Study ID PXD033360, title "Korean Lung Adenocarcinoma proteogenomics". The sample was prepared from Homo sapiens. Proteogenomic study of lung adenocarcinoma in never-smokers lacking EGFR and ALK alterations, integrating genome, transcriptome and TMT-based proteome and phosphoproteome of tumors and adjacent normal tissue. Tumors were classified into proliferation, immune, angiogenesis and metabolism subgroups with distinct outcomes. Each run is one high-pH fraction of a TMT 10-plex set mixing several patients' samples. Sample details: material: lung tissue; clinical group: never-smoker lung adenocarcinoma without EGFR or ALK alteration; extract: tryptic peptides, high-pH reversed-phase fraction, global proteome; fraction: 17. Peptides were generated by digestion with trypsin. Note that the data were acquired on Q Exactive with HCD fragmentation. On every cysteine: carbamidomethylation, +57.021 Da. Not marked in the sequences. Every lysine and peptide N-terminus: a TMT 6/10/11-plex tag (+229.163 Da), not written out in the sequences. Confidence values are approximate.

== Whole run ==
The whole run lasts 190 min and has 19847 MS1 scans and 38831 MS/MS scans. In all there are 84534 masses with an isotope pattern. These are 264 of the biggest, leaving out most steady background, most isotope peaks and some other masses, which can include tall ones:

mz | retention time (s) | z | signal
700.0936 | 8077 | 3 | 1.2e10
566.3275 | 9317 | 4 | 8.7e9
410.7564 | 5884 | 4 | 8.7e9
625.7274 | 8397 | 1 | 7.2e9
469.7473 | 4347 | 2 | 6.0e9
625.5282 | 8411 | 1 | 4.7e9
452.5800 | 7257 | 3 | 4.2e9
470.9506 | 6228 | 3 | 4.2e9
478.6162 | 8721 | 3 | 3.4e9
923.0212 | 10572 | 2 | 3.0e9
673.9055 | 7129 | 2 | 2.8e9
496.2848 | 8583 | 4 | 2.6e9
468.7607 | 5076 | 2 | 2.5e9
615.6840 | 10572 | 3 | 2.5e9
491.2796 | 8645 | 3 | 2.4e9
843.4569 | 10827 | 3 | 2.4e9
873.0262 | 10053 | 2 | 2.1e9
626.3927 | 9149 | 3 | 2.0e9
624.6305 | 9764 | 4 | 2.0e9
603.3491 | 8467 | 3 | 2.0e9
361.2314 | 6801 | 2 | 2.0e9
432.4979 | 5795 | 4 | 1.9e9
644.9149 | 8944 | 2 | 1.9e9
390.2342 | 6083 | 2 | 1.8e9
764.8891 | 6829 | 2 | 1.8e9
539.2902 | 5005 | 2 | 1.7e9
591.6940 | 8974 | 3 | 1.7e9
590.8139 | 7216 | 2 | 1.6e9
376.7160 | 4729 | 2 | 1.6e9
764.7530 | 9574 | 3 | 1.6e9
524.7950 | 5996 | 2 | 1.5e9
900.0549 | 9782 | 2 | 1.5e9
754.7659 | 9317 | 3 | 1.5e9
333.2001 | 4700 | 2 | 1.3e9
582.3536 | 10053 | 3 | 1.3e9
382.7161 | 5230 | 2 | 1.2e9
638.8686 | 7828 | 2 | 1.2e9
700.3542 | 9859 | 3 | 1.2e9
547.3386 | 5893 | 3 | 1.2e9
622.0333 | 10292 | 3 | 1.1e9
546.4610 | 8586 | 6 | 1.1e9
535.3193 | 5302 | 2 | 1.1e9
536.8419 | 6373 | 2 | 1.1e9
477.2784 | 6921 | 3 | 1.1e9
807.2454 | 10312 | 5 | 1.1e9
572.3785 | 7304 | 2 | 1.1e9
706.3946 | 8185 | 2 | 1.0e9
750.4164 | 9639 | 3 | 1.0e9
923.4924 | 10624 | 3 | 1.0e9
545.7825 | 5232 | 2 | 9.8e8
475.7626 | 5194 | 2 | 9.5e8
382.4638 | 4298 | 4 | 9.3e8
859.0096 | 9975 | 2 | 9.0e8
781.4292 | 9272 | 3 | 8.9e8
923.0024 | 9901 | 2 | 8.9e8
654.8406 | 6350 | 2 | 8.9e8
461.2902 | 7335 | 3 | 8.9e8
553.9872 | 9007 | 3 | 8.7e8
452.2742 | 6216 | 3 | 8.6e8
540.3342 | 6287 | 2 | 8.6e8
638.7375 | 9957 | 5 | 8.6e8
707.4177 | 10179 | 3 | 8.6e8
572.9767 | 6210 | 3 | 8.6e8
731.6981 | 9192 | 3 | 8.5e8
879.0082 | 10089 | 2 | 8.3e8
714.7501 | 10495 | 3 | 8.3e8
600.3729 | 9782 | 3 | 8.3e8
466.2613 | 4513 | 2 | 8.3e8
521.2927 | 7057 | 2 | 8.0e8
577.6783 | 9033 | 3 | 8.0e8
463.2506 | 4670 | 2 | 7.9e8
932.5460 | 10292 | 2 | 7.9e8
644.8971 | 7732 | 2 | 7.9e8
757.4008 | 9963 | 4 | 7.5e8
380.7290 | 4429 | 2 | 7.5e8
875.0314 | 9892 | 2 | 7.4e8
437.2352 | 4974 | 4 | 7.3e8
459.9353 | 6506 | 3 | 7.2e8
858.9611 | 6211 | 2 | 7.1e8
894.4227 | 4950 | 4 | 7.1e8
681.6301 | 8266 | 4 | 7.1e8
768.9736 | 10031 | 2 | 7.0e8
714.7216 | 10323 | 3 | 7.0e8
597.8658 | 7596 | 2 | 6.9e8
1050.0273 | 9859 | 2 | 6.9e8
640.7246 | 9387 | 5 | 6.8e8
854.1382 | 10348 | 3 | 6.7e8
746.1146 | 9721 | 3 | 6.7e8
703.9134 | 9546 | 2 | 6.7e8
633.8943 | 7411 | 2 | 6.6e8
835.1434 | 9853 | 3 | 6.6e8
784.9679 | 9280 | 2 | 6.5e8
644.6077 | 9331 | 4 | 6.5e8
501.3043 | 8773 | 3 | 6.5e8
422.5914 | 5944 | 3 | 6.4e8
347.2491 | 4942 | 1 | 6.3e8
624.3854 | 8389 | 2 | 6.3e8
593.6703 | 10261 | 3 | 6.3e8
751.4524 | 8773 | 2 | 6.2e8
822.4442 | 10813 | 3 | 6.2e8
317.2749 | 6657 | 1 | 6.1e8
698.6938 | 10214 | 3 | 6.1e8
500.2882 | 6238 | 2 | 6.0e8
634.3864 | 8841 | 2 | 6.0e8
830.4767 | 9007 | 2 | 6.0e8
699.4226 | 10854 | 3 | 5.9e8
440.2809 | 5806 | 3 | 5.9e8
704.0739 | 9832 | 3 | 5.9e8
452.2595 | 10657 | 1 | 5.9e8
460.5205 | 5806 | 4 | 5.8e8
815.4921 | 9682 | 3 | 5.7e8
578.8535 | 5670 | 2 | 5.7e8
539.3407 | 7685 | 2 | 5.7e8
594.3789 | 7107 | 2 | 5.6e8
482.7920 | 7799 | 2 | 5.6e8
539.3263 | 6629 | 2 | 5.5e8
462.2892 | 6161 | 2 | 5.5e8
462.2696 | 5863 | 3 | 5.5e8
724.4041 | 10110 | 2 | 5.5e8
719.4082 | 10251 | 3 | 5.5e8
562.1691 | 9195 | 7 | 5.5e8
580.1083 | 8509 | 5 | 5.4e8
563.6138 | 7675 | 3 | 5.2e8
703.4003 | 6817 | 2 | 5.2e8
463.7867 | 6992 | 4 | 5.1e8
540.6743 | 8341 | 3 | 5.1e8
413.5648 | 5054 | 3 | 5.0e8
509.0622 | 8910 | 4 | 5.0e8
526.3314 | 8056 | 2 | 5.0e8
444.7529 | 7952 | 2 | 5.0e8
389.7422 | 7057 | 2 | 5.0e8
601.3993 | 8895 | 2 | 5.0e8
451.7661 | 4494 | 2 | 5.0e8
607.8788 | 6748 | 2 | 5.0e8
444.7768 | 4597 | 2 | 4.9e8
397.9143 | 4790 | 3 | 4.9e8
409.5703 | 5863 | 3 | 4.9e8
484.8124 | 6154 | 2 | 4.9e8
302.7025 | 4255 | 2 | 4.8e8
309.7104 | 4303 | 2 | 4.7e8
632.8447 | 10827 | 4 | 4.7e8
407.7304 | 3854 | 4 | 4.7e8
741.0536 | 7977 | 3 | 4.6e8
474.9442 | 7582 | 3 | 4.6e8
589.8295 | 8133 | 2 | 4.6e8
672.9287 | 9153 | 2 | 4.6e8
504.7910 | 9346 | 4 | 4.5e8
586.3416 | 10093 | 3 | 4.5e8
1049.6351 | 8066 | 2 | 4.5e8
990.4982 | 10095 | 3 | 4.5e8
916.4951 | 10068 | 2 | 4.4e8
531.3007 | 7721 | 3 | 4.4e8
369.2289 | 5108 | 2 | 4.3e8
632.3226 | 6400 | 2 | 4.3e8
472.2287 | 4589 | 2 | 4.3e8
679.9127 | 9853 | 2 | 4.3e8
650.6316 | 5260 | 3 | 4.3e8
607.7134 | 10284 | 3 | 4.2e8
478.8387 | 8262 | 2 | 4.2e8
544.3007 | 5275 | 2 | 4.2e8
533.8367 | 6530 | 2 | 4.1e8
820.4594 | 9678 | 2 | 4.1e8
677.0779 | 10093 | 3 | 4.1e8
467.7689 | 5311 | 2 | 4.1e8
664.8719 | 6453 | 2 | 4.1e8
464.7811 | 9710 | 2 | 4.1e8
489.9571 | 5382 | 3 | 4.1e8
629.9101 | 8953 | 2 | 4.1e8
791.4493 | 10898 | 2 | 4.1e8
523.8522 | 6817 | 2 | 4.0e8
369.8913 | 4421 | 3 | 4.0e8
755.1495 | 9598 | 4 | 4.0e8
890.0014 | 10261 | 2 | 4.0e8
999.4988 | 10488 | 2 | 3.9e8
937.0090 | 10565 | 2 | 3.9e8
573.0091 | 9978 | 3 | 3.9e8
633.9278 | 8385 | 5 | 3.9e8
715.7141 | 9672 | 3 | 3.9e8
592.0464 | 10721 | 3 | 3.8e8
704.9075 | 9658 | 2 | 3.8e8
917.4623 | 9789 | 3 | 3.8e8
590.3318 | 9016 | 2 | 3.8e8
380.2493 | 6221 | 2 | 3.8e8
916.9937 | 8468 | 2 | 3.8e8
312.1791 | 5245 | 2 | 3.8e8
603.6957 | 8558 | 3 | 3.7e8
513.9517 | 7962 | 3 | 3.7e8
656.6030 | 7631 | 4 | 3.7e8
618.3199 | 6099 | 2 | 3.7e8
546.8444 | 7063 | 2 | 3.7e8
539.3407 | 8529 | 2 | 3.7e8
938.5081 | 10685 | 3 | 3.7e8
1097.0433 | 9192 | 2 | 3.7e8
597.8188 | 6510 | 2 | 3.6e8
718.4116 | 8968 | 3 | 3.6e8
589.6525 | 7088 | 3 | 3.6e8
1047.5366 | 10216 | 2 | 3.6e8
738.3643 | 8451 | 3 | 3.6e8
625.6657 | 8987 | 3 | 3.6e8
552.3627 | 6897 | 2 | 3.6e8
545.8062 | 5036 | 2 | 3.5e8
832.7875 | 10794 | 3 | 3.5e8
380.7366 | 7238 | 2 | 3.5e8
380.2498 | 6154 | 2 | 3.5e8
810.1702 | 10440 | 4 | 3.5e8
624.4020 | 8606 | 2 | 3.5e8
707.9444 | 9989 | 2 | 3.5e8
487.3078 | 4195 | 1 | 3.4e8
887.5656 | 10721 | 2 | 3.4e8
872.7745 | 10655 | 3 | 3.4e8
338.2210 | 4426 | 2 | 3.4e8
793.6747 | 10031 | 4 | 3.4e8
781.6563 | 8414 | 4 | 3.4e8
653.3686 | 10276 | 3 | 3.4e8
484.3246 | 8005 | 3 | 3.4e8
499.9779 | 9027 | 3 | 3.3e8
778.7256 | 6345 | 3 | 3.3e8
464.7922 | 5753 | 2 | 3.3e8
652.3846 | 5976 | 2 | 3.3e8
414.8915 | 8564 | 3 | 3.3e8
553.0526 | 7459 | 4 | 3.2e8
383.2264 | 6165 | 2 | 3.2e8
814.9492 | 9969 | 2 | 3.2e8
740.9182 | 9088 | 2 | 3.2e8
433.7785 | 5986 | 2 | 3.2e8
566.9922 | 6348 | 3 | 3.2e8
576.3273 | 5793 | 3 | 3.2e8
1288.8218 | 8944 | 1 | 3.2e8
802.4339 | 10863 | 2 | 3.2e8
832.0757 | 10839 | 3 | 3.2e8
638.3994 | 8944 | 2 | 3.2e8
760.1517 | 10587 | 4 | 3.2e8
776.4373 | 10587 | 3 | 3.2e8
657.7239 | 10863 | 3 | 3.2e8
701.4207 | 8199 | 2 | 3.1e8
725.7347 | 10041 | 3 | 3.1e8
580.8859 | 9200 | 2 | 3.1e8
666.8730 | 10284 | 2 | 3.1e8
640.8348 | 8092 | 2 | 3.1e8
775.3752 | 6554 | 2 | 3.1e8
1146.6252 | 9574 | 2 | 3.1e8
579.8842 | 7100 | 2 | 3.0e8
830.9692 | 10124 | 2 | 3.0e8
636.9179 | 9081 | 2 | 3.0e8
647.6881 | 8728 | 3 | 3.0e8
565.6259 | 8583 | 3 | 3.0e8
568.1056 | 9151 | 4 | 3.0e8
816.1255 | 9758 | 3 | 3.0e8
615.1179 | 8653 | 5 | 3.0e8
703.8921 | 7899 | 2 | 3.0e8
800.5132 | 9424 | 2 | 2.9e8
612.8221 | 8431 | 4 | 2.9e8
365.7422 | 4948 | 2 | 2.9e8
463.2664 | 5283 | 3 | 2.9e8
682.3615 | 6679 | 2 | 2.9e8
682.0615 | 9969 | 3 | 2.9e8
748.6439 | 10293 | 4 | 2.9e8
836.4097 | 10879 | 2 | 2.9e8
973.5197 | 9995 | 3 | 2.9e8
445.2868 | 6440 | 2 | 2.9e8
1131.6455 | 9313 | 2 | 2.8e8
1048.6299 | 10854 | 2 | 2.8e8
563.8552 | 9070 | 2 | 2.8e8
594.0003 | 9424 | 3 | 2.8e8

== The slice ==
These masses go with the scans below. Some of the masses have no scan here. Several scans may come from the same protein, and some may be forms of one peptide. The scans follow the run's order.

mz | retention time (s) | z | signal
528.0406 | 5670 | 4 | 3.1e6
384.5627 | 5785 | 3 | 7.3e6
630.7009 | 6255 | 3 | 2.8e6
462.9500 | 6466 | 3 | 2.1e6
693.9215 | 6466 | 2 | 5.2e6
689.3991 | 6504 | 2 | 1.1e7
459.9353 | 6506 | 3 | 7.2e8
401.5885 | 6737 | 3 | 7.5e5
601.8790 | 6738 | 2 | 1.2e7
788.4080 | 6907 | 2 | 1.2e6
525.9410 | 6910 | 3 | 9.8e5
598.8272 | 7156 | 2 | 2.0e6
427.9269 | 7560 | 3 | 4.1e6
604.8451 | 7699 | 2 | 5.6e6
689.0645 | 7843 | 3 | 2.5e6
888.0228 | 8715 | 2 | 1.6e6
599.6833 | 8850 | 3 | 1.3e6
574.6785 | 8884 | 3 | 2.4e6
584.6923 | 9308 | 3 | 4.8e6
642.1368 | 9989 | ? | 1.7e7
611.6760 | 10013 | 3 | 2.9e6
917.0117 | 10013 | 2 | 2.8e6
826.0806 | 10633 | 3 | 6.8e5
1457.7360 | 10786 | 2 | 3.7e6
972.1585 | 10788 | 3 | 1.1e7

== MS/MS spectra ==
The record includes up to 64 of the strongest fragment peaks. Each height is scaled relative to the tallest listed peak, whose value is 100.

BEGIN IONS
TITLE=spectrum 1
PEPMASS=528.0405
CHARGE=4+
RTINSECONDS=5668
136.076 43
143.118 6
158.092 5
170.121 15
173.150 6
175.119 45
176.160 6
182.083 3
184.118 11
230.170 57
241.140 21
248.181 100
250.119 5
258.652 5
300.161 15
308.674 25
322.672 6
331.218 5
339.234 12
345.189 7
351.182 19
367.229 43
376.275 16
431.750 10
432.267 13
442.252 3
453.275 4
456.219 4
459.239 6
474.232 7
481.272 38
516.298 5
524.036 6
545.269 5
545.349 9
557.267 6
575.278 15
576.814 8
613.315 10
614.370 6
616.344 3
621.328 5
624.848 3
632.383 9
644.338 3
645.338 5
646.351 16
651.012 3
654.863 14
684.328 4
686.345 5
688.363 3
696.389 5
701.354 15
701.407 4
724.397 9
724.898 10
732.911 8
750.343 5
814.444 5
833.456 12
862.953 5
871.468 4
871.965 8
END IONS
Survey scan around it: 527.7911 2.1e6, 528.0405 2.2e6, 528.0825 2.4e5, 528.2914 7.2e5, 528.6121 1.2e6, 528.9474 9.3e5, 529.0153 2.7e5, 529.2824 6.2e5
Best candidate: no reliable match

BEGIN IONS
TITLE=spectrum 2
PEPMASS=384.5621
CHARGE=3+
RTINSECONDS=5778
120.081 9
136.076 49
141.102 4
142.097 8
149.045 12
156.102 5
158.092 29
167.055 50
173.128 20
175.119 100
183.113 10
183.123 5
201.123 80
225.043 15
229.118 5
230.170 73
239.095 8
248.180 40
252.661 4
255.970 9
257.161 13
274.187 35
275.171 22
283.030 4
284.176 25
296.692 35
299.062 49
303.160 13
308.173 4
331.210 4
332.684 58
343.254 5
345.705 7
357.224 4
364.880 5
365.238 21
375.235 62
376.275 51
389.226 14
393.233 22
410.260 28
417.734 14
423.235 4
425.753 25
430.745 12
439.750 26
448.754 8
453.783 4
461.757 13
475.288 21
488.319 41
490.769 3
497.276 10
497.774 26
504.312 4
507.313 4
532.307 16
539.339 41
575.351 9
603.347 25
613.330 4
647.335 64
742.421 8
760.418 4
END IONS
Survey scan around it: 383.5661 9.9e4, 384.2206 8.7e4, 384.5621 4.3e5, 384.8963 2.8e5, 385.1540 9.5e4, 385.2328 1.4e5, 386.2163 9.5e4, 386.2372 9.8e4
Best candidate: YRDLTVR
Chance of being right: 99%
Also possible: none
Source protein: Tumor susceptibility gene 101 protein (TSG101, Q99816)
Interpreted peaks: imm Y at 136.076, y1-NH3 at 158.092, internal TV-CO at 173.128, y1 at 175.119, internal TV-H2O at 183.113, internal TV at 201.123, internal DL at 229.118, tag ion at 230.170, y2-NH3 at 257.161, y2 at 274.187, b2^2 at 275.171, b3^2 at 332.684, y3-H2O at 357.224, a1 at 365.238, y3 at 375.235, b4^2 at 389.226, b1 at 393.233, b5-H2O^2 at 430.745, b5^2 at 439.750, y4 at 488.319, b2-NH3 at 532.307, y5 at 603.347, b3-NH3 at 647.335, y6-NH3 at 742.421, b4-NH3 at 760.418

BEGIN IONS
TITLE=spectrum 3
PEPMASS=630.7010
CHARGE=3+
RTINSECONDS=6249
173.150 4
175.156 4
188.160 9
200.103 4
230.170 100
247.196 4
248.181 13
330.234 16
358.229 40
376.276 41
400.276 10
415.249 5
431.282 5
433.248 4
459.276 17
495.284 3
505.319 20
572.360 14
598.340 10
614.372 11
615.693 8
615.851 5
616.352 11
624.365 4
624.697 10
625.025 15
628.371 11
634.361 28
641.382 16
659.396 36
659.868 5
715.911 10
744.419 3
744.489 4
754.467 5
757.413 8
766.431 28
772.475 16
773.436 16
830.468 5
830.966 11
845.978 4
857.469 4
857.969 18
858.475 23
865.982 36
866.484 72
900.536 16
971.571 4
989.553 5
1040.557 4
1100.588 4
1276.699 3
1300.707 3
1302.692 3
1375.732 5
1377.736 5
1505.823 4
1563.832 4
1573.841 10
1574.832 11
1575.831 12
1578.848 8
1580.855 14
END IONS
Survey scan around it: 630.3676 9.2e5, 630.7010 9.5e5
Best candidate: QTLSLQAQREEK picked at isotope +1
Chance of being right: 99%
Also possible: none
Source protein: WASH complex subunit 2C (WASHC2C, Q9Y4E1)
Interpreted peaks: internal QA at 200.103, tag ion at 230.170, a1 at 330.234, b1 at 358.229, y1 at 376.276, a2 at 431.282, b2 at 459.276, y6^2 at 495.284, y2 at 505.319, b3 at 572.360, y8^2 at 615.851, y3-H2O at 616.352, prec-H2O^3 at 624.365, prec-NH3^3 at 624.697, prec-NH3^3 M+1 at 625.025, b9^2 at 628.371, y3 at 634.361, b4-H2O at 641.382, b4 at 659.396, y10^2 at 715.911, b5-H2O at 754.467, b11^2 at 757.413, y11^2 at 766.431, b5 at 772.475, y4-NH3 at 773.436, b6 at 900.536, b7 at 971.571, y6 at 989.553, y7-NH3 at 1100.588, y9-NH3 at 1300.707

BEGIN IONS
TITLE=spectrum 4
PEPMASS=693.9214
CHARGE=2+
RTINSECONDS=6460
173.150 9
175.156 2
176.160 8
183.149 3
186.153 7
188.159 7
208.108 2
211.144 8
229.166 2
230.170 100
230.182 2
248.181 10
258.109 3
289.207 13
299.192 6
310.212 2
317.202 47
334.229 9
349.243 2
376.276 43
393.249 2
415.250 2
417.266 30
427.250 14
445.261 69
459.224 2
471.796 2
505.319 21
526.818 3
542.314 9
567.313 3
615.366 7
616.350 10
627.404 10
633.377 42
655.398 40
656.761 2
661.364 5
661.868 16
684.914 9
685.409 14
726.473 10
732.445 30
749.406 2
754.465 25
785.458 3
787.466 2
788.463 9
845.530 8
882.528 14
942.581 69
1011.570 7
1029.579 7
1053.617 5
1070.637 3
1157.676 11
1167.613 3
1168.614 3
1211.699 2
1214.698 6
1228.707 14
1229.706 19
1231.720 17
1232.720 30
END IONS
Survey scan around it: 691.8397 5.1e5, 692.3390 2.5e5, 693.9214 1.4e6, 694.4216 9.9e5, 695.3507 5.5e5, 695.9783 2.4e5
Best candidate: SQPLVQEK
Chance of being right: 99%
Also possible: none
Source protein: WASH complex subunit 2C (WASHC2C, Q9Y4E1) (or a close relative)
Interpreted peaks: internal PL-CO at 183.149, internal PL at 211.144, tag ion at 230.170, internal QE at 258.109, a1 at 289.207, internal PLV at 310.212, b1 at 317.202, y1 at 376.276, a2 at 417.266, b2-H2O at 427.250, b2 at 445.261, y6^2 at 471.796, y2 at 505.319, y7-H2O^2 at 526.818, b3 at 542.314, internal PLVQE at 567.313, y3-H2O at 615.366, y3-NH3 at 616.350, a4 at 627.404, y3 at 633.377, b4 at 655.398, prec-H2O^2 at 684.914, prec-NH3^2 at 685.409, a5 at 726.473, y4 at 732.445, b5 at 754.465, y5 at 845.530, b6 at 882.528, y6 at 942.581, b7 at 1011.570, y7-NH3 at 1053.617, y7 at 1070.637

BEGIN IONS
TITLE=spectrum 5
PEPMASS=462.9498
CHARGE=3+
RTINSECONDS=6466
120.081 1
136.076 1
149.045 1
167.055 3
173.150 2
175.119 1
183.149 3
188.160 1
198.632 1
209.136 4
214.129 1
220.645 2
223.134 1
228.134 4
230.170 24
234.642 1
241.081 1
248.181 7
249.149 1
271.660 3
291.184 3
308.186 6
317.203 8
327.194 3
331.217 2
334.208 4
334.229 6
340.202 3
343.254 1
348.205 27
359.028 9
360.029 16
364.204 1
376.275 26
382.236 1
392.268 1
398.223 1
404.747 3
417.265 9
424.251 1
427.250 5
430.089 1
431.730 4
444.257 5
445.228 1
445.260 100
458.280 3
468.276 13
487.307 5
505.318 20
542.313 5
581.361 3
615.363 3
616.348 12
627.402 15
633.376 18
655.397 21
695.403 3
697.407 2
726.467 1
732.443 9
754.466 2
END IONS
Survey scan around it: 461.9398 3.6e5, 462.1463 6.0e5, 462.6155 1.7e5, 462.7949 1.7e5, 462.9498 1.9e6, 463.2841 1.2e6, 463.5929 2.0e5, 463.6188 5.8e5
Same neutral mass as scan 4, at another charge and at about the same time. The peaks in common include that scan's b2, b3, b4, b5, y1, y2, y3 and y4.
Best candidate: SQPLVQEK
Chance of being right: 99%
Also possible: none
Source protein: WASH complex subunit 2C (WASHC2C, Q9Y4E1) (or a close relative)
Interpreted peaks: internal VQ at 228.134, tag ion at 230.170, y3-H2O^2 at 308.186, b1 at 317.203, y1 at 376.275, a2 at 417.265, b2-H2O at 427.250, b2 at 445.260, y2-H2O at 487.307, y2 at 505.318, b3 at 542.313, y3-H2O at 615.363, y3-NH3 at 616.348, a4 at 627.402, y3 at 633.376, b4 at 655.397, a5 at 726.467, y4 at 732.443, b5 at 754.466

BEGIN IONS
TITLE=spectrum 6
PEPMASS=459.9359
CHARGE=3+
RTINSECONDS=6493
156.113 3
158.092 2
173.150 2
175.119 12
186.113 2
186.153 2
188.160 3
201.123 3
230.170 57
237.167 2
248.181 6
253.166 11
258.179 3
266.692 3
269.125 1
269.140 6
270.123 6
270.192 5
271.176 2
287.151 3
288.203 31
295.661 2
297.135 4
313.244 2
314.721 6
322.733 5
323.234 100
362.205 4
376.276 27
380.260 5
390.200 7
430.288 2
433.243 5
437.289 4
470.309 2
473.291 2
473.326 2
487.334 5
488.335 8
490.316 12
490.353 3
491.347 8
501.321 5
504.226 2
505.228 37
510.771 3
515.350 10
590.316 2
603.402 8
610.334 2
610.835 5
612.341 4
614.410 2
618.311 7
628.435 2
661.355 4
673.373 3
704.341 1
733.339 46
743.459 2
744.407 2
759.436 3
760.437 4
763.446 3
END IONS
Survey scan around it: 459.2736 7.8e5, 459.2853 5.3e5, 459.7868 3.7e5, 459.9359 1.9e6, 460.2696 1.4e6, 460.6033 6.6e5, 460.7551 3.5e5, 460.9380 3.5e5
Best candidate: CDIDIRK
Chance of being right: 98%
Also possible: none
Source protein: Actin, alpha cardiac muscle 1 (ACTC1, P68032) (or a close relative)
Interpreted peaks: tag ion at 230.170, y2-NH3^2 at 258.179, y2^2 at 266.692, internal IR at 270.192, y3-NH3^2 at 314.721, y3^2 at 323.234, a1 at 362.205, y1 at 376.276, b1 at 390.200, y5^2 at 437.289, b2 at 505.228, y2-NH3 at 515.350, a3 at 590.316, b3 at 618.311, y3-NH3 at 628.435, b4 at 733.339, y4-NH3 at 743.459

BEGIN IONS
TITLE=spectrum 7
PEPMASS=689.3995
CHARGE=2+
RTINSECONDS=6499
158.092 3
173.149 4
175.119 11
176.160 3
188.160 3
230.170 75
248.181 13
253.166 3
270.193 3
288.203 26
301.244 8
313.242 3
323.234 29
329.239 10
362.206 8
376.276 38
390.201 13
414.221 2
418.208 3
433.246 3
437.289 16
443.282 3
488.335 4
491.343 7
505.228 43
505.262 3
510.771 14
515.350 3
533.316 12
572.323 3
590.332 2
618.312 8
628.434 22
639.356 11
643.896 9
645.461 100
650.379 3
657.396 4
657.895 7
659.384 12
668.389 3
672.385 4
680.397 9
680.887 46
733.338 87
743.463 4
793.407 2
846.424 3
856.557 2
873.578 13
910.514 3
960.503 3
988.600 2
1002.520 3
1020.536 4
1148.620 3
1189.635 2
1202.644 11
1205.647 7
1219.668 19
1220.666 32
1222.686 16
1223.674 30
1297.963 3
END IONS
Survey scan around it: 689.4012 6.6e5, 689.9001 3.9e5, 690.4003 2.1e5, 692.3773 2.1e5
Same neutral mass as scan 6, in a different charge state and at about the same time. Recurring here: that scan's b1, b2, b3, b4, y1 and y5^2.
Best candidate: CDIDIRK
Chance of being right: 99%
Also possible: none
Source protein: Actin, alpha cardiac muscle 1 (ACTC1, P68032) (or a close relative)
Interpreted peaks: tag ion at 230.170, internal IR at 270.193, a1 at 362.206, y1 at 376.276, b1 at 390.201, y5^2 at 437.289, b2 at 505.228, y2-NH3 at 515.350, b3 at 618.312, y3-NH3 at 628.434, y3 at 645.461, prec-H2O^2 at 680.397, prec-NH3^2 at 680.887, b4 at 733.338, y4-NH3 at 743.463, b5 at 846.424, y5 at 873.578, y6 at 988.600, b6 at 1002.520

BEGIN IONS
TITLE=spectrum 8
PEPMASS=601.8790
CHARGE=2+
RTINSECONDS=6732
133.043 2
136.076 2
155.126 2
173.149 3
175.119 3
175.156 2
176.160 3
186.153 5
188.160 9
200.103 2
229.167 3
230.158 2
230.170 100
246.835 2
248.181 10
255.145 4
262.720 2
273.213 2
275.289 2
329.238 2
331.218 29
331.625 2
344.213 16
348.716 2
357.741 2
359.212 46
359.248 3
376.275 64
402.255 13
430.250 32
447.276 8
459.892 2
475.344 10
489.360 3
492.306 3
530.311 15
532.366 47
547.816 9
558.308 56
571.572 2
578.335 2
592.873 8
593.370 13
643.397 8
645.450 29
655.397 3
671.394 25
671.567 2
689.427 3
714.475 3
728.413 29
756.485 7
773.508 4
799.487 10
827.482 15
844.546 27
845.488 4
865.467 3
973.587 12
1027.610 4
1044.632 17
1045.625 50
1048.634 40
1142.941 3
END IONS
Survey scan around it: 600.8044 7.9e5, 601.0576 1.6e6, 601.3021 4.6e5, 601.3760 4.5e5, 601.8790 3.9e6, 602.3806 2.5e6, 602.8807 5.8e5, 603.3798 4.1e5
Best candidate: EAQLGVK
Chance of being right: 99%
Also possible: none
Source protein: WASH complex subunit 2C (WASHC2C, Q9Y4E1) (or a close relative)
Interpreted peaks: internal AQ at 200.103, tag ion at 230.170, a1 at 331.218, b1 at 359.212, y1-NH3 at 359.248, y1 at 376.275, a2 at 402.255, b2 at 430.250, y2 at 475.344, a3 at 530.311, y3 at 532.366, b3 at 558.308, prec-H2O^2 at 592.873, prec-NH3^2 at 593.370, a4 at 643.397, y4 at 645.450, b4 at 671.394, b5 at 728.413, y5-NH3 at 756.485, y5 at 773.508, a6 at 799.487, b6 at 827.482, y6 at 844.546

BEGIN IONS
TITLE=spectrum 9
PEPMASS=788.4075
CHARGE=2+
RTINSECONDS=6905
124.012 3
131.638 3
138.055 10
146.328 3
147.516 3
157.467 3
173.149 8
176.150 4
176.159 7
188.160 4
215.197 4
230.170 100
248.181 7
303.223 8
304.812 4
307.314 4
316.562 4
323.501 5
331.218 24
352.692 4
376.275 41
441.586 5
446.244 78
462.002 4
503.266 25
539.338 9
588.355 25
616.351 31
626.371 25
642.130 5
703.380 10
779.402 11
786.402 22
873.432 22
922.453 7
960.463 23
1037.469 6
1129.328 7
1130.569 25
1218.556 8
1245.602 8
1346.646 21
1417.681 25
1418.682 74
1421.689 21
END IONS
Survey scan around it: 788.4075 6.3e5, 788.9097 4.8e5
Best candidate: TDGLSSCSYK
Chance of being right: 99%
Also possible: none
Source protein: Beta-1,4-galactosyltransferase 4 (B4GALT4, O60513)
Interpreted peaks: tag ion at 230.170, a1 at 303.223, b1 at 331.218, y1 at 376.275, b2 at 446.244, b3 at 503.266, y2 at 539.338, a4 at 588.355, b4 at 616.351, y3 at 626.371, b5 at 703.380, prec-H2O^2 at 779.402, y4 at 786.402, y5 at 873.432, y6 at 960.463, b8 at 1037.469, y8 at 1130.569, y9 at 1245.602

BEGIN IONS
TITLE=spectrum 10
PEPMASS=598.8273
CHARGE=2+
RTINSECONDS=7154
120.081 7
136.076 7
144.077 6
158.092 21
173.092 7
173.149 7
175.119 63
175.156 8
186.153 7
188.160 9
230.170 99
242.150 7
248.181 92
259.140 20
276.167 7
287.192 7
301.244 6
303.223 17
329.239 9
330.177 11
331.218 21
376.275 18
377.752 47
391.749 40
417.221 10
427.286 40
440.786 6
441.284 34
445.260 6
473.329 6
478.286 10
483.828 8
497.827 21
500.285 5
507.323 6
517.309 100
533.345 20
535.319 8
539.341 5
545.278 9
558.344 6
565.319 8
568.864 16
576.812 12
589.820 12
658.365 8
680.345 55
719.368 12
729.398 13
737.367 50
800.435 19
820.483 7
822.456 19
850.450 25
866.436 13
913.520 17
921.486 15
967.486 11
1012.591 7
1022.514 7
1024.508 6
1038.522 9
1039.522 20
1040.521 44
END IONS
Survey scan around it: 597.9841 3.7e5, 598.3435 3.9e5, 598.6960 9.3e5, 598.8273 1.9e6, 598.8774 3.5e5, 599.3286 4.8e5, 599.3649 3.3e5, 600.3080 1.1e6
Best candidate: TFSDGLATR
Chance of being right: 99%
Also possible: none
Source protein: Pleckstrin homology-like domain family B member 1 (PHLDB1, Q86UU1)
Interpreted peaks: imm F at 120.081, y1-NH3 at 158.092, y1 at 175.119, tag ion at 230.170, internal GLA at 242.150, y2-NH3 at 259.140, y2 at 276.167, a1 at 303.223, y3-NH3 at 330.177, b1 at 331.218, b2 at 478.286, y5-NH3 at 500.285, y5 at 517.309, b3 at 565.319, prec-H2O^2 at 589.820, b4 at 680.345, y7 at 719.368, b5 at 737.367, a6 at 822.456, b6 at 850.450, y8 at 866.436, b7 at 921.486

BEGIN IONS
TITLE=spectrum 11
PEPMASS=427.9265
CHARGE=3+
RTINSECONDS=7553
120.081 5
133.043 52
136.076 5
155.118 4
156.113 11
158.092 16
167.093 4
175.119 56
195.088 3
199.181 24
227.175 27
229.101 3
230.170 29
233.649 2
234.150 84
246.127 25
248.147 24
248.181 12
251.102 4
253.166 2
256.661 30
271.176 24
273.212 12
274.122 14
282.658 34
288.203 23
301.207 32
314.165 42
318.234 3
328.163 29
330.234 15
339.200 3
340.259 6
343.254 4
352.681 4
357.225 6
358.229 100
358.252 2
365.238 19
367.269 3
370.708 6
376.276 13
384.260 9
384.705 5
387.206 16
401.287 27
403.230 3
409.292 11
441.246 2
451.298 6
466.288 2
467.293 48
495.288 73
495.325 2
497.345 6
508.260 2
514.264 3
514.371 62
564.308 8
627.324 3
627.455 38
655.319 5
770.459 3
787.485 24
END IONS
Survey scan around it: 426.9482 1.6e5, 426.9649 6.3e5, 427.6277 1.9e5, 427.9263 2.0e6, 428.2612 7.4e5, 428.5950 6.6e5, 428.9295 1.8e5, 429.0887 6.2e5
Best candidate: AGHCLLLLR
Chance of being right: 99%
Also possible: none
Source protein: Uncharacterized protein CXorf38 (CXorf38, Q8TB03)
Interpreted peaks: imm C(cam) at 133.043, y1-NH3 at 158.092, internal GH-CO at 167.093, y1 at 175.119, internal GH at 195.088, internal LL-CO at 199.181, internal LL at 227.175, tag ion at 230.170, internal CL-CO at 246.127, b3^2 at 248.147, y2-NH3 at 271.176, a1 at 273.212, internal CL at 274.122, y2 at 288.203, b1 at 301.207, b4^2 at 328.163, a2 at 330.234, internal LLL at 340.259, b2 at 358.229, y3-NH3 at 384.260, b5^2 at 384.705, internal CLL at 387.206, y3 at 401.287, b6^2 at 441.246, a3 at 467.293, b3 at 495.288, y4-NH3 at 497.345, y4 at 514.371, a4 at 627.324, y5 at 627.455, b4 at 655.319, y6-NH3 at 770.459, y6 at 787.485

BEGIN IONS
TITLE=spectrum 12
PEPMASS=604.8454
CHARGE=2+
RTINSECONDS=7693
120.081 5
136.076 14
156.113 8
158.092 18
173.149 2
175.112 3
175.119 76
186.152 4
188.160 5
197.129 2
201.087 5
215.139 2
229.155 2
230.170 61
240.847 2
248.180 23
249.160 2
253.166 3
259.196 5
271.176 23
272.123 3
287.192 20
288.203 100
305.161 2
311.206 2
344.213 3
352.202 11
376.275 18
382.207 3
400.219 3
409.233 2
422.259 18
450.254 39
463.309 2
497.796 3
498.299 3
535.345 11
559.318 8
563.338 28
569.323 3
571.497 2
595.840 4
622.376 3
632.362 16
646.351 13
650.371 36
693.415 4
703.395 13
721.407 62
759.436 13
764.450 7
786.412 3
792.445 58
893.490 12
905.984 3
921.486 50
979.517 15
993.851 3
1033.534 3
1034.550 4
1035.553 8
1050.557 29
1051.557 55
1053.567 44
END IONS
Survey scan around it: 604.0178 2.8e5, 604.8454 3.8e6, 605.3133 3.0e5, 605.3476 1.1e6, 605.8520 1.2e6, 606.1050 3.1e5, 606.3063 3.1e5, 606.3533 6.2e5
Best candidate: GYISAAELR
Chance of being right: 99%
Also possible: none
Source protein: Calmodulin-1 (CALM1, P0DP23)
Interpreted peaks: imm Y at 136.076, y1-NH3 at 158.092, y1 at 175.119, internal AE at 201.087, tag ion at 230.170, a1 at 259.196, y2-NH3 at 271.176, internal AAE at 272.123, b1 at 287.192, y2 at 288.203, y3-NH3 at 400.219, a2 at 422.259, b2 at 450.254, a3 at 535.345, y5 at 559.318, b3 at 563.338, prec-H2O^2 at 595.840, a4 at 622.376, b4-H2O at 632.362, y6 at 646.351, b4 at 650.371, a5 at 693.415, b5-H2O at 703.395, b5 at 721.407, y7 at 759.436, a6 at 764.450, b6 at 792.445, a7 at 893.490, b7 at 921.486

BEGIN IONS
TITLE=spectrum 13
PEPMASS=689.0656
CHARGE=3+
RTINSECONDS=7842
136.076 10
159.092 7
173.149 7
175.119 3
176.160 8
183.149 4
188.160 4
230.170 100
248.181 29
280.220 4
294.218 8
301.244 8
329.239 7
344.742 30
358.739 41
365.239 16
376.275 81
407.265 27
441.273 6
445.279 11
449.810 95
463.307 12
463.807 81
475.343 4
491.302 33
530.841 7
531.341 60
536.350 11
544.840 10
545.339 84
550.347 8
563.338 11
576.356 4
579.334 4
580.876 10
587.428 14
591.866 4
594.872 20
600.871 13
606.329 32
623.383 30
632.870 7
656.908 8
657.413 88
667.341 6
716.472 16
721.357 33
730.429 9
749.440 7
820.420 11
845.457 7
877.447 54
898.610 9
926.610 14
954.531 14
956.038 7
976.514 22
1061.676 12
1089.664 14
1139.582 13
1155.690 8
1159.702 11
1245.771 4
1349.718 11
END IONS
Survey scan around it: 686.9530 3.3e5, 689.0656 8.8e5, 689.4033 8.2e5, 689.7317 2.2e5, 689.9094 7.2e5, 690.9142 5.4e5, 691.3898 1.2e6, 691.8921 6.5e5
Best candidate: KEPLYVGVDDDK
Chance of being right: 99%
Also possible: none
Source protein: ATP-dependent RNA helicase DDX18 (DDX18, Q9NVP1)
Interpreted peaks: imm Y at 136.076, tag ion at 230.170, b1^2 at 294.218, b2^2 at 358.739, y1 at 376.275, b3^2 at 407.265, b4^2 at 463.807, y2 at 491.302, b5^2 at 545.339, b1 at 587.428, b6^2 at 594.872, y3 at 606.329, b7^2 at 623.383, b2 at 716.472, y4 at 721.357, b9^2 at 730.429, y5 at 820.420, b11^2 at 845.457, y6 at 877.447, a4 at 898.610, b4 at 926.610, y7 at 976.514, a5 at 1061.676, b5 at 1089.664, y8 at 1139.582, b7 at 1245.771, y10 at 1349.718

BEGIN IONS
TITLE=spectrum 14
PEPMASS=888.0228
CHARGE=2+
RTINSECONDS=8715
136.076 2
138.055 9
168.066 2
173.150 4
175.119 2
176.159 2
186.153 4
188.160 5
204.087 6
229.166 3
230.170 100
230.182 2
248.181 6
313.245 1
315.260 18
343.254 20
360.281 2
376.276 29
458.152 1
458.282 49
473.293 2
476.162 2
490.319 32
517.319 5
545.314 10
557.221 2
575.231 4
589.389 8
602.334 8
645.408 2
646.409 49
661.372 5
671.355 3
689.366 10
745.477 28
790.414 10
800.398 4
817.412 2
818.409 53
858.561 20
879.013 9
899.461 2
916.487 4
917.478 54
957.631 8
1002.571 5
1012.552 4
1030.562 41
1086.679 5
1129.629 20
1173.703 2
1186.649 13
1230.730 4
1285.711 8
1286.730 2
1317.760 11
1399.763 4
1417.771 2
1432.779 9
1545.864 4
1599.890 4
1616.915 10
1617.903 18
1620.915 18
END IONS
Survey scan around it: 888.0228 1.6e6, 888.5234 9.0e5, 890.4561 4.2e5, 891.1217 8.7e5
Best candidate: IDSGSEVIVGVNK
Chance of being right: 99%
Also possible: none
Source protein: Methylmalonyl-CoA mutase, mitochondrial (MMUT, P22033)
Interpreted peaks: tag ion at 230.170, a1 at 315.260, b1 at 343.254, y1 at 376.276, b2 at 458.282, y2-NH3 at 473.293, y2 at 490.319, a3 at 517.319, b3 at 545.314, y3 at 589.389, b4 at 602.334, y4 at 646.409, a5 at 661.372, b5-H2O at 671.355, b5 at 689.366, y5 at 745.477, a6 at 790.414, b6-H2O at 800.398, b6 at 818.409, y6 at 858.561, prec-H2O^2 at 879.013, b7-H2O at 899.461, b7 at 917.478, y7 at 957.631, a8 at 1002.571, b8-H2O at 1012.552, b8 at 1030.562, y8 at 1086.679, b9 at 1129.629, y9 at 1173.703, b10 at 1186.649, y10 at 1230.730, b11 at 1285.711, y11 at 1317.760, b12 at 1399.763, y12 at 1432.779

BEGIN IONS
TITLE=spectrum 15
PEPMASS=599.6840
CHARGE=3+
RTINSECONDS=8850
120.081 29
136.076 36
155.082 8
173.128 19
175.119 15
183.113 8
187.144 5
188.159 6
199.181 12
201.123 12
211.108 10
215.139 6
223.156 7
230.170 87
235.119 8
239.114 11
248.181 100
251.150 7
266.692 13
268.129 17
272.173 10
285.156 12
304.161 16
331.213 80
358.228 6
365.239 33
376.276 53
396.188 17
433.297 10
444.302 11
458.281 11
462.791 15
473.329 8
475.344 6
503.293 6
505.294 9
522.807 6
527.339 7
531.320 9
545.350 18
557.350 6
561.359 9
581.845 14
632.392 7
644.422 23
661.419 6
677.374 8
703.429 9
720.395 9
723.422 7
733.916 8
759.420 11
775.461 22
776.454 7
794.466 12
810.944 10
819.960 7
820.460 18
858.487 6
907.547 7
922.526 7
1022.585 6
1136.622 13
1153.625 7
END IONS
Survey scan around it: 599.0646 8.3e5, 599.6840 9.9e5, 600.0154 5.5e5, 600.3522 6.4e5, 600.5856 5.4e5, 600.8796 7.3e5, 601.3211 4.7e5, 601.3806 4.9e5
Best candidate: TLTVMFVDERK
Chance of being right: 99%
Also possible: none
Source protein: Filamin A-interacting protein 1-like (FILIP1L, Q4L180)
Interpreted peaks: imm F at 120.081, tag ion at 230.170, y2^2 at 266.692, y1 at 376.276, b2 at 444.302, b3-H2O at 527.339, b3 at 545.350, b4 at 644.422, y3 at 661.419, y9^2 at 677.374, y10^2 at 733.916, y4-NH3 at 759.420, b5 at 775.461, y4 at 776.454, y5-NH3 at 858.487, b6 at 922.526, y6 at 1022.585, b8 at 1136.622, y7 at 1153.625

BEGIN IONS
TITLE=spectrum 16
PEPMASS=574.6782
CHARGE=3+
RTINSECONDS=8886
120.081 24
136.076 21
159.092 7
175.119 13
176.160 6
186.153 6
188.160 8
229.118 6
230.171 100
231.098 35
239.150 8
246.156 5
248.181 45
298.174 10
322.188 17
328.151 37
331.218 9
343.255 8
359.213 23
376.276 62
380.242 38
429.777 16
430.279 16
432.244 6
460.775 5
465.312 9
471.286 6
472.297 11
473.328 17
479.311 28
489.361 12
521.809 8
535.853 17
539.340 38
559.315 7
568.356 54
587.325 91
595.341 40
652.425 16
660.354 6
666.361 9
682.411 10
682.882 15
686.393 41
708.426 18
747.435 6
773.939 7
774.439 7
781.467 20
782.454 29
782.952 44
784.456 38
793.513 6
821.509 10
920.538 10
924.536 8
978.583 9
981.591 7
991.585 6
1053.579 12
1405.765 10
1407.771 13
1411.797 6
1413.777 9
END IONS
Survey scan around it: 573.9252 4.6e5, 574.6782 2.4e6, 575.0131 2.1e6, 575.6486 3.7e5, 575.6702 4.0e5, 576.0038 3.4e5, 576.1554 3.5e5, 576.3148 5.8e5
Best candidate: ELDVVREIYK
Chance of being right: 99%
Also possible: none
Source protein: Formin-like protein 2 (FMNL2, Q96PY5)
Interpreted peaks: imm Y at 136.076, tag ion at 230.171, a1 at 331.218, b1 at 359.213, y1 at 376.276, y5-NH3^2 at 460.775, b6^2 at 471.286, b2 at 472.297, y2 at 539.340, y7^2 at 568.356, b3 at 587.325, y3 at 652.425, y9^2 at 682.411, b4 at 686.393, y4 at 781.467, y5-NH3 at 920.538, b6-NH3 at 924.536, b7-NH3 at 1053.579

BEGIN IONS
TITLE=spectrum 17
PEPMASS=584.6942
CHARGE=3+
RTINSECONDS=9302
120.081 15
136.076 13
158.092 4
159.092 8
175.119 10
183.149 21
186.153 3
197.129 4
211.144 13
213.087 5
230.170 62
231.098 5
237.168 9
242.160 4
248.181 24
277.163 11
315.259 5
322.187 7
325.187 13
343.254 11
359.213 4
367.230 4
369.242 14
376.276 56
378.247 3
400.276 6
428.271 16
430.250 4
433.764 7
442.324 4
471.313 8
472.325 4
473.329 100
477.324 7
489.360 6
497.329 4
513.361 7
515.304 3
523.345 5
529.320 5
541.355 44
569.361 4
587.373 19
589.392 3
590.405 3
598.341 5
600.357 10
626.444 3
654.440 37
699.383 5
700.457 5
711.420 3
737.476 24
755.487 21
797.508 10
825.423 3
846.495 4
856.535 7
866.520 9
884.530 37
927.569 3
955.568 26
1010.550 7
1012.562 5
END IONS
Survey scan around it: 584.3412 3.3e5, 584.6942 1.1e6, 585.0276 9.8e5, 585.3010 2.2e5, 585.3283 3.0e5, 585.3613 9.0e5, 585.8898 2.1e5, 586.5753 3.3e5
Best candidate: PTLLTEAPLNPK
Chance of being right: 99%
Also possible: none
Source protein: Actin, alpha cardiac muscle 1 (ACTC1, P68032) (or a close relative)
Interpreted peaks: internal PL-CO at 183.149, internal PL at 211.144, internal TE-H2O at 213.087, tag ion at 230.170, internal TE at 231.098, y2^2 at 237.168, internal PLN at 325.187, y1 at 376.276, a2 at 400.276, b2 at 428.271, y2 at 473.329, a3 at 513.361, b3-H2O at 523.345, b3 at 541.355, y3-H2O at 569.361, y3 at 587.373, a4 at 626.444, b4 at 654.440, y4 at 700.457, b5-H2O at 737.476, b5 at 755.487, y5 at 797.508, a6 at 856.535, b6-H2O at 866.520, b6 at 884.530, a7 at 927.569, b7 at 955.568

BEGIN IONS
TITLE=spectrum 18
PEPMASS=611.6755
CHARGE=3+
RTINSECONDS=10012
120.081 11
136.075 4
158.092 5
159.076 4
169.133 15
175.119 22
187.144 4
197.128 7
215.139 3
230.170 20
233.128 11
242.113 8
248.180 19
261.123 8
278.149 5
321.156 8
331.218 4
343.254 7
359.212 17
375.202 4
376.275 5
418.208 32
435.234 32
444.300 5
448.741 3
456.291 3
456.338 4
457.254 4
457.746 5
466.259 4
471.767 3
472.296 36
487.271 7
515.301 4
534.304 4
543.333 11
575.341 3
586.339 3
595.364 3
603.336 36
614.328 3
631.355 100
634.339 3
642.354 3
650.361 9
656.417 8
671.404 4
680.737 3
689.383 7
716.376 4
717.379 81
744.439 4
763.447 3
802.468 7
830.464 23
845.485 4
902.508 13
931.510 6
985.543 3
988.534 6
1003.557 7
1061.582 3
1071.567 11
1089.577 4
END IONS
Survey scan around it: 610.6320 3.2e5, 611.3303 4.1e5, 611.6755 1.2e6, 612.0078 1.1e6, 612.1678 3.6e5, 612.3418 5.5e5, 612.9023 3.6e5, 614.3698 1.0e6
Best candidate: ELMNLTGTIPVPYR
Chance of being right: 99%
Also possible: none
Source protein: Tumor susceptibility gene 101 protein (TSG101, Q99816)
Interpreted peaks: imm Y at 136.075, y1-NH3 at 158.092, internal TG at 159.076, internal PV-CO at 169.133, y1 at 175.119, internal LT-CO at 187.144, internal PV at 197.128, internal LT at 215.139, tag ion at 230.170, internal PY-CO at 233.128, internal PY at 261.123, y2-NH3 at 321.156, a1 at 331.218, b1 at 359.212, y3-NH3 at 418.208, y3 at 435.234, a2 at 444.300, b2 at 472.296, y4 at 534.304, a3 at 575.341, b3 at 603.336, y5-NH3 at 614.328, y5 at 631.355, a4 at 689.383, b4 at 717.379, y6 at 744.439, a5 at 802.468, b5 at 830.464, y7 at 845.485, y8 at 902.508, b6 at 931.510, y9-H2O at 985.543, b7 at 988.534, y9 at 1003.557, a8 at 1061.582, b8-H2O at 1071.567, b8 at 1089.577

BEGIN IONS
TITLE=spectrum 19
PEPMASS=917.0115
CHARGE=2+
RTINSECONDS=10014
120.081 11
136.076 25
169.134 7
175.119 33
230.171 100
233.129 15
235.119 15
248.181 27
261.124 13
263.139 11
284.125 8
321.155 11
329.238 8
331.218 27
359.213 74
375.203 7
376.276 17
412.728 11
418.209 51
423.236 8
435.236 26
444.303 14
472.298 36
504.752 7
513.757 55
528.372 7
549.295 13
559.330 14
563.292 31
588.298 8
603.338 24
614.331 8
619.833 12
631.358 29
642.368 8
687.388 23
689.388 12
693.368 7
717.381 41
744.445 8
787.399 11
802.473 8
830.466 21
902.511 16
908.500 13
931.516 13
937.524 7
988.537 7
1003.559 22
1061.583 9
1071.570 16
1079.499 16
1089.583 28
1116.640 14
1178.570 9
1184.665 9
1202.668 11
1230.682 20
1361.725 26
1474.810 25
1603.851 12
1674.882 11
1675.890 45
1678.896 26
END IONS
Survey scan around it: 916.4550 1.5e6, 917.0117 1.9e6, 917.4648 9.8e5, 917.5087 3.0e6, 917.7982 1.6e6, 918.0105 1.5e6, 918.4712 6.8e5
Same neutral mass as scan 18, at another charge and at about the same time. Recurring here: scan 18's b7, b8, y1, y3, y5, y6, y8 and y9.
Best candidate: ELMNLTGTIPVPYR
Chance of being right: 99%
Also possible: none
Source protein: Tumor susceptibility gene 101 protein (TSG101, Q99816)
Interpreted peaks: imm Y at 136.076, y1 at 175.119, tag ion at 230.171, internal PY-CO at 233.129, internal PY at 261.124, y2-NH3 at 321.155, a1 at 331.218, b1 at 359.213, y3-NH3 at 418.209, y3 at 435.236, a2 at 444.303, b2 at 472.298, b3 at 603.338, y5-NH3 at 614.331, y5 at 631.358, a4 at 689.388, b4 at 717.381, y6 at 744.445, a5 at 802.473, b5 at 830.466, y8 at 902.511, prec-NH3^2 at 908.500, b6 at 931.516, b7 at 988.537, y9 at 1003.559, a8 at 1061.583, b8-H2O at 1071.570, b8 at 1089.583, y10 at 1116.640, b9-H2O at 1184.665, b9 at 1202.668, y11 at 1230.682, y12 at 1361.725, y13 at 1474.810

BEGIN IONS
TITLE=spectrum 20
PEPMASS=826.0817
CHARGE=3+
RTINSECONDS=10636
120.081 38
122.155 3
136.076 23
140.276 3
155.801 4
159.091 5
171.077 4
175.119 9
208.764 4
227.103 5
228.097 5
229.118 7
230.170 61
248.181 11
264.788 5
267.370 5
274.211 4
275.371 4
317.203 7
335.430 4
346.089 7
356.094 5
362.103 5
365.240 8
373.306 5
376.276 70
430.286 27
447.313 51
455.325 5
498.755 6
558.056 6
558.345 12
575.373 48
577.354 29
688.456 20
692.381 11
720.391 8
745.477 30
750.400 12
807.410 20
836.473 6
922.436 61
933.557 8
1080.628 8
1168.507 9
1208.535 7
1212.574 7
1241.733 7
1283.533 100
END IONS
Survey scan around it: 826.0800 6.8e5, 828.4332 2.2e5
Best candidate: SIFDDDMDDIFSTGIQAK
Chance of being right: 99%
Also possible: none
Source protein: WASH complex subunit 2C (WASHC2C, Q9Y4E1)
Interpreted peaks: imm F at 120.081, internal DI at 229.118, tag ion at 230.170, b1 at 317.203, internal DDD at 346.089, internal DDM at 362.103, y1 at 376.276, b2 at 430.286, y2 at 447.313, y3-NH3 at 558.345, y3 at 575.373, b3 at 577.354, y4 at 688.456, b4 at 692.381, y5 at 745.477, b5 at 807.410, b6 at 922.436, y7 at 933.557, y8 at 1080.628, b8 at 1168.507, b9 at 1283.533

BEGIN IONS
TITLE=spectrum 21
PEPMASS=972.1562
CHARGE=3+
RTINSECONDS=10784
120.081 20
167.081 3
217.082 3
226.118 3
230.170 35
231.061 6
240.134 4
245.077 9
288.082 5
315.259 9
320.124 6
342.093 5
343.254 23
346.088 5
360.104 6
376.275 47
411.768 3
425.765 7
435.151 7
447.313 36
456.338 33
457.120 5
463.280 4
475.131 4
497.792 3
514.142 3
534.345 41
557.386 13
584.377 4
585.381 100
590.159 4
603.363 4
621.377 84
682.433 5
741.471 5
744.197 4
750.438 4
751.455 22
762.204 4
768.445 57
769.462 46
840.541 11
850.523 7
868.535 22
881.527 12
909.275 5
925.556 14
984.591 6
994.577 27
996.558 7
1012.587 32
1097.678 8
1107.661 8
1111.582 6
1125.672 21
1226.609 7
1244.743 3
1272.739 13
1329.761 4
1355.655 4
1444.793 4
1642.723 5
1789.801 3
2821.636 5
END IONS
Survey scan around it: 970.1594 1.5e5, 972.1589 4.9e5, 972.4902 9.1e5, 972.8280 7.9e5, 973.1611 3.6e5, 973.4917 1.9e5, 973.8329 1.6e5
Best candidate: LLEPSVGSLFGDDEDDDLFSSAK
Chance of being right: 99%
Also possible: none
Source protein: WASH complex subunit 2C (WASHC2C, Q9Y4E1) (or a close relative)
Interpreted peaks: imm F at 120.081, internal DE-CO at 217.082, tag ion at 230.170, internal DD at 231.061, internal DE at 245.077, internal GDD at 288.082, a1 at 315.259, internal FGD at 320.124, internal DDE-H2O at 342.093, b1 at 343.254, internal DDD at 346.088, internal DDE at 360.104, y1 at 376.275, internal FGDD at 435.151, y2 at 447.313, b2 at 456.338, internal DDED at 475.131, y3 at 534.345, a3 at 557.386, b3 at 585.381, y4-H2O at 603.363, y4 at 621.377, b4 at 682.433, a5 at 741.471, y5-H2O at 750.438, b5-H2O at 751.455, y5 at 768.445, b5 at 769.462, a6 at 840.541, b6-H2O at 850.523, b6 at 868.535, y6 at 881.527, b7 at 925.556, a8 at 984.591, b8-H2O at 994.577, y7 at 996.558, b8 at 1012.587, a9 at 1097.678, b9-H2O at 1107.661, y8 at 1111.582, b9 at 1125.672, y9 at 1226.609, a10 at 1244.743, b10 at 1272.739, b11 at 1329.761, y10 at 1355.655, b12 at 1444.793, y13 at 1642.723, y14 at 1789.801

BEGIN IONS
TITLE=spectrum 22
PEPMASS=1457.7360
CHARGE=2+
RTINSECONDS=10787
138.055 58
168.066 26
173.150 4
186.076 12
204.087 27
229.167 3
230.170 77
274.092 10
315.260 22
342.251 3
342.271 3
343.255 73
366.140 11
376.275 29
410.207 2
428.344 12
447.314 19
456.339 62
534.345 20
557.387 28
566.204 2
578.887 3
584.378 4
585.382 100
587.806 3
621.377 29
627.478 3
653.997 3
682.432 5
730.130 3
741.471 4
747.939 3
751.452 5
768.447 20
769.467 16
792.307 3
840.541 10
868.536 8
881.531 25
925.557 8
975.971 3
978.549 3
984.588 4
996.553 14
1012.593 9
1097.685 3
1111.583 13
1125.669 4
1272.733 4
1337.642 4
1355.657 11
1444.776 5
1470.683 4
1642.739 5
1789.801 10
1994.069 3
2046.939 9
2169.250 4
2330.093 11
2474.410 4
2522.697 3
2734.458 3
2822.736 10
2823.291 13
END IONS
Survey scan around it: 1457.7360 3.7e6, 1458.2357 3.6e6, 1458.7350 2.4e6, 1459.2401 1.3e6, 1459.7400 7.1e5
Same neutral mass as scan 21, at another charge and at about the same time. Recurring here: that scan's y4, y5, y6, y7, y8, y10, y13 and y14.
Best candidate: LLEPSVGSLFGDDEDDDLFSSAK
Chance of being right: 99%
Also possible: none
Source protein: WASH complex subunit 2C (WASHC2C, Q9Y4E1) (or a close relative)
Interpreted peaks: tag ion at 230.170, a1 at 315.260, b1 at 343.255, y1 at 376.275, a2 at 428.344, y2 at 447.314, b2 at 456.339, y3 at 534.345, a3 at 557.387, b3 at 585.382, y4 at 621.377, b4 at 682.432, a5 at 741.471, b5-H2O at 751.452, y5 at 768.447, b5 at 769.467, a6 at 840.541, b6 at 868.536, y6 at 881.531, b7 at 925.557, y7-H2O at 978.549, a8 at 984.588, y7 at 996.553, b8 at 1012.593, a9 at 1097.685, y8 at 1111.583, b9 at 1125.669, b10 at 1272.733, y10-H2O at 1337.642, y10 at 1355.657, y11 at 1470.683, y13 at 1642.739, y14 at 1789.801, y17 at 2046.939, y20 at 2330.093

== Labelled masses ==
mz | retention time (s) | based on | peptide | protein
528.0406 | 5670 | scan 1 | unlabelled | -
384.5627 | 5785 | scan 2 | YRDLTVR | TSG101
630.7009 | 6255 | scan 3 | QTLSLQAQREEK picked at isotope +1 | WASHC2C
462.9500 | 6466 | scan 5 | SQPLVQEK | WASHC2C (or a close relative)
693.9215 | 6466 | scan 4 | SQPLVQEK | WASHC2C (or a close relative)
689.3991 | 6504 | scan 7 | CDIDIRK | ACTC1 (or a close relative)
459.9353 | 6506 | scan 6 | CDIDIRK | ACTC1 (or a close relative)
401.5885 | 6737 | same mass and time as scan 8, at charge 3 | EAQLGVK | WASHC2C (or a close relative)
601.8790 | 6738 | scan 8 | EAQLGVK | WASHC2C (or a close relative)
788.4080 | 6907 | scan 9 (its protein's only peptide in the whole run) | TDGLSSCSYK | B4GALT4 (rests on one peptide)
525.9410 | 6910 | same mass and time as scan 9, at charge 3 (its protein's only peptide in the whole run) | TDGLSSCSYK | B4GALT4 (rests on one peptide)
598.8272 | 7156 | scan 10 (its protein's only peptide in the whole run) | TFSDGLATR | PHLDB1 (rests on one peptide)
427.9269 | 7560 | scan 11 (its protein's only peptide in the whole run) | AGHCLLLLR | CXorf38 (rests on one peptide)
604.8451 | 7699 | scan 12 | GYISAAELR | CALM1
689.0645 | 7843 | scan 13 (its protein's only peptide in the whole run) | KEPLYVGVDDDK | DDX18 (rests on one peptide)
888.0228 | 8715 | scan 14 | IDSGSEVIVGVNK | MMUT
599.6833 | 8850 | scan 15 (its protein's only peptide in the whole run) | TLTVMFVDERK | FILIP1L (rests on one peptide)
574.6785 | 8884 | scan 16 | ELDVVREIYK | FMNL2
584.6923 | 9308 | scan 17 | PTLLTEAPLNPK | ACTC1 (or a close relative)
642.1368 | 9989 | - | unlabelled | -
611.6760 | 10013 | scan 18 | ELMNLTGTIPVPYR | TSG101
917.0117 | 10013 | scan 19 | ELMNLTGTIPVPYR | TSG101
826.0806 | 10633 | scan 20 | SIFDDDMDDIFSTGIQAK | WASHC2C
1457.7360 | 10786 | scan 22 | LLEPSVGSLFGDDEDDDLFSSAK | WASHC2C (or a close relative)
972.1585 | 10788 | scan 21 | LLEPSVGSLFGDDEDDDLFSSAK | WASHC2C (or a close relative)

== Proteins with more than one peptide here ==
- Scans 2, 18 and 19: 2 peptides of Tumor susceptibility gene 101 protein (TSG101, Q99816). These scans cover residues 17-23 and 51-64 of its 390 residues.
- Scans 3, 4, 5, 8, 20, 21 and 22: 5 peptides of WASH complex subunit 2C (WASHC2C, Q9Y4E1). These scans cover residues 591-602, 734-740, 870-900 and 1289-1306 of its 1341 residues. 3 of the peptides could also come from a close relative.
- Scans 6, 7 and 17: 2 peptides of Actin, alpha cardiac muscle 1 (ACTC1, P68032). These scans cover residues 104-115 and 287-293 of its 377 residues. Each could also come from a close relative.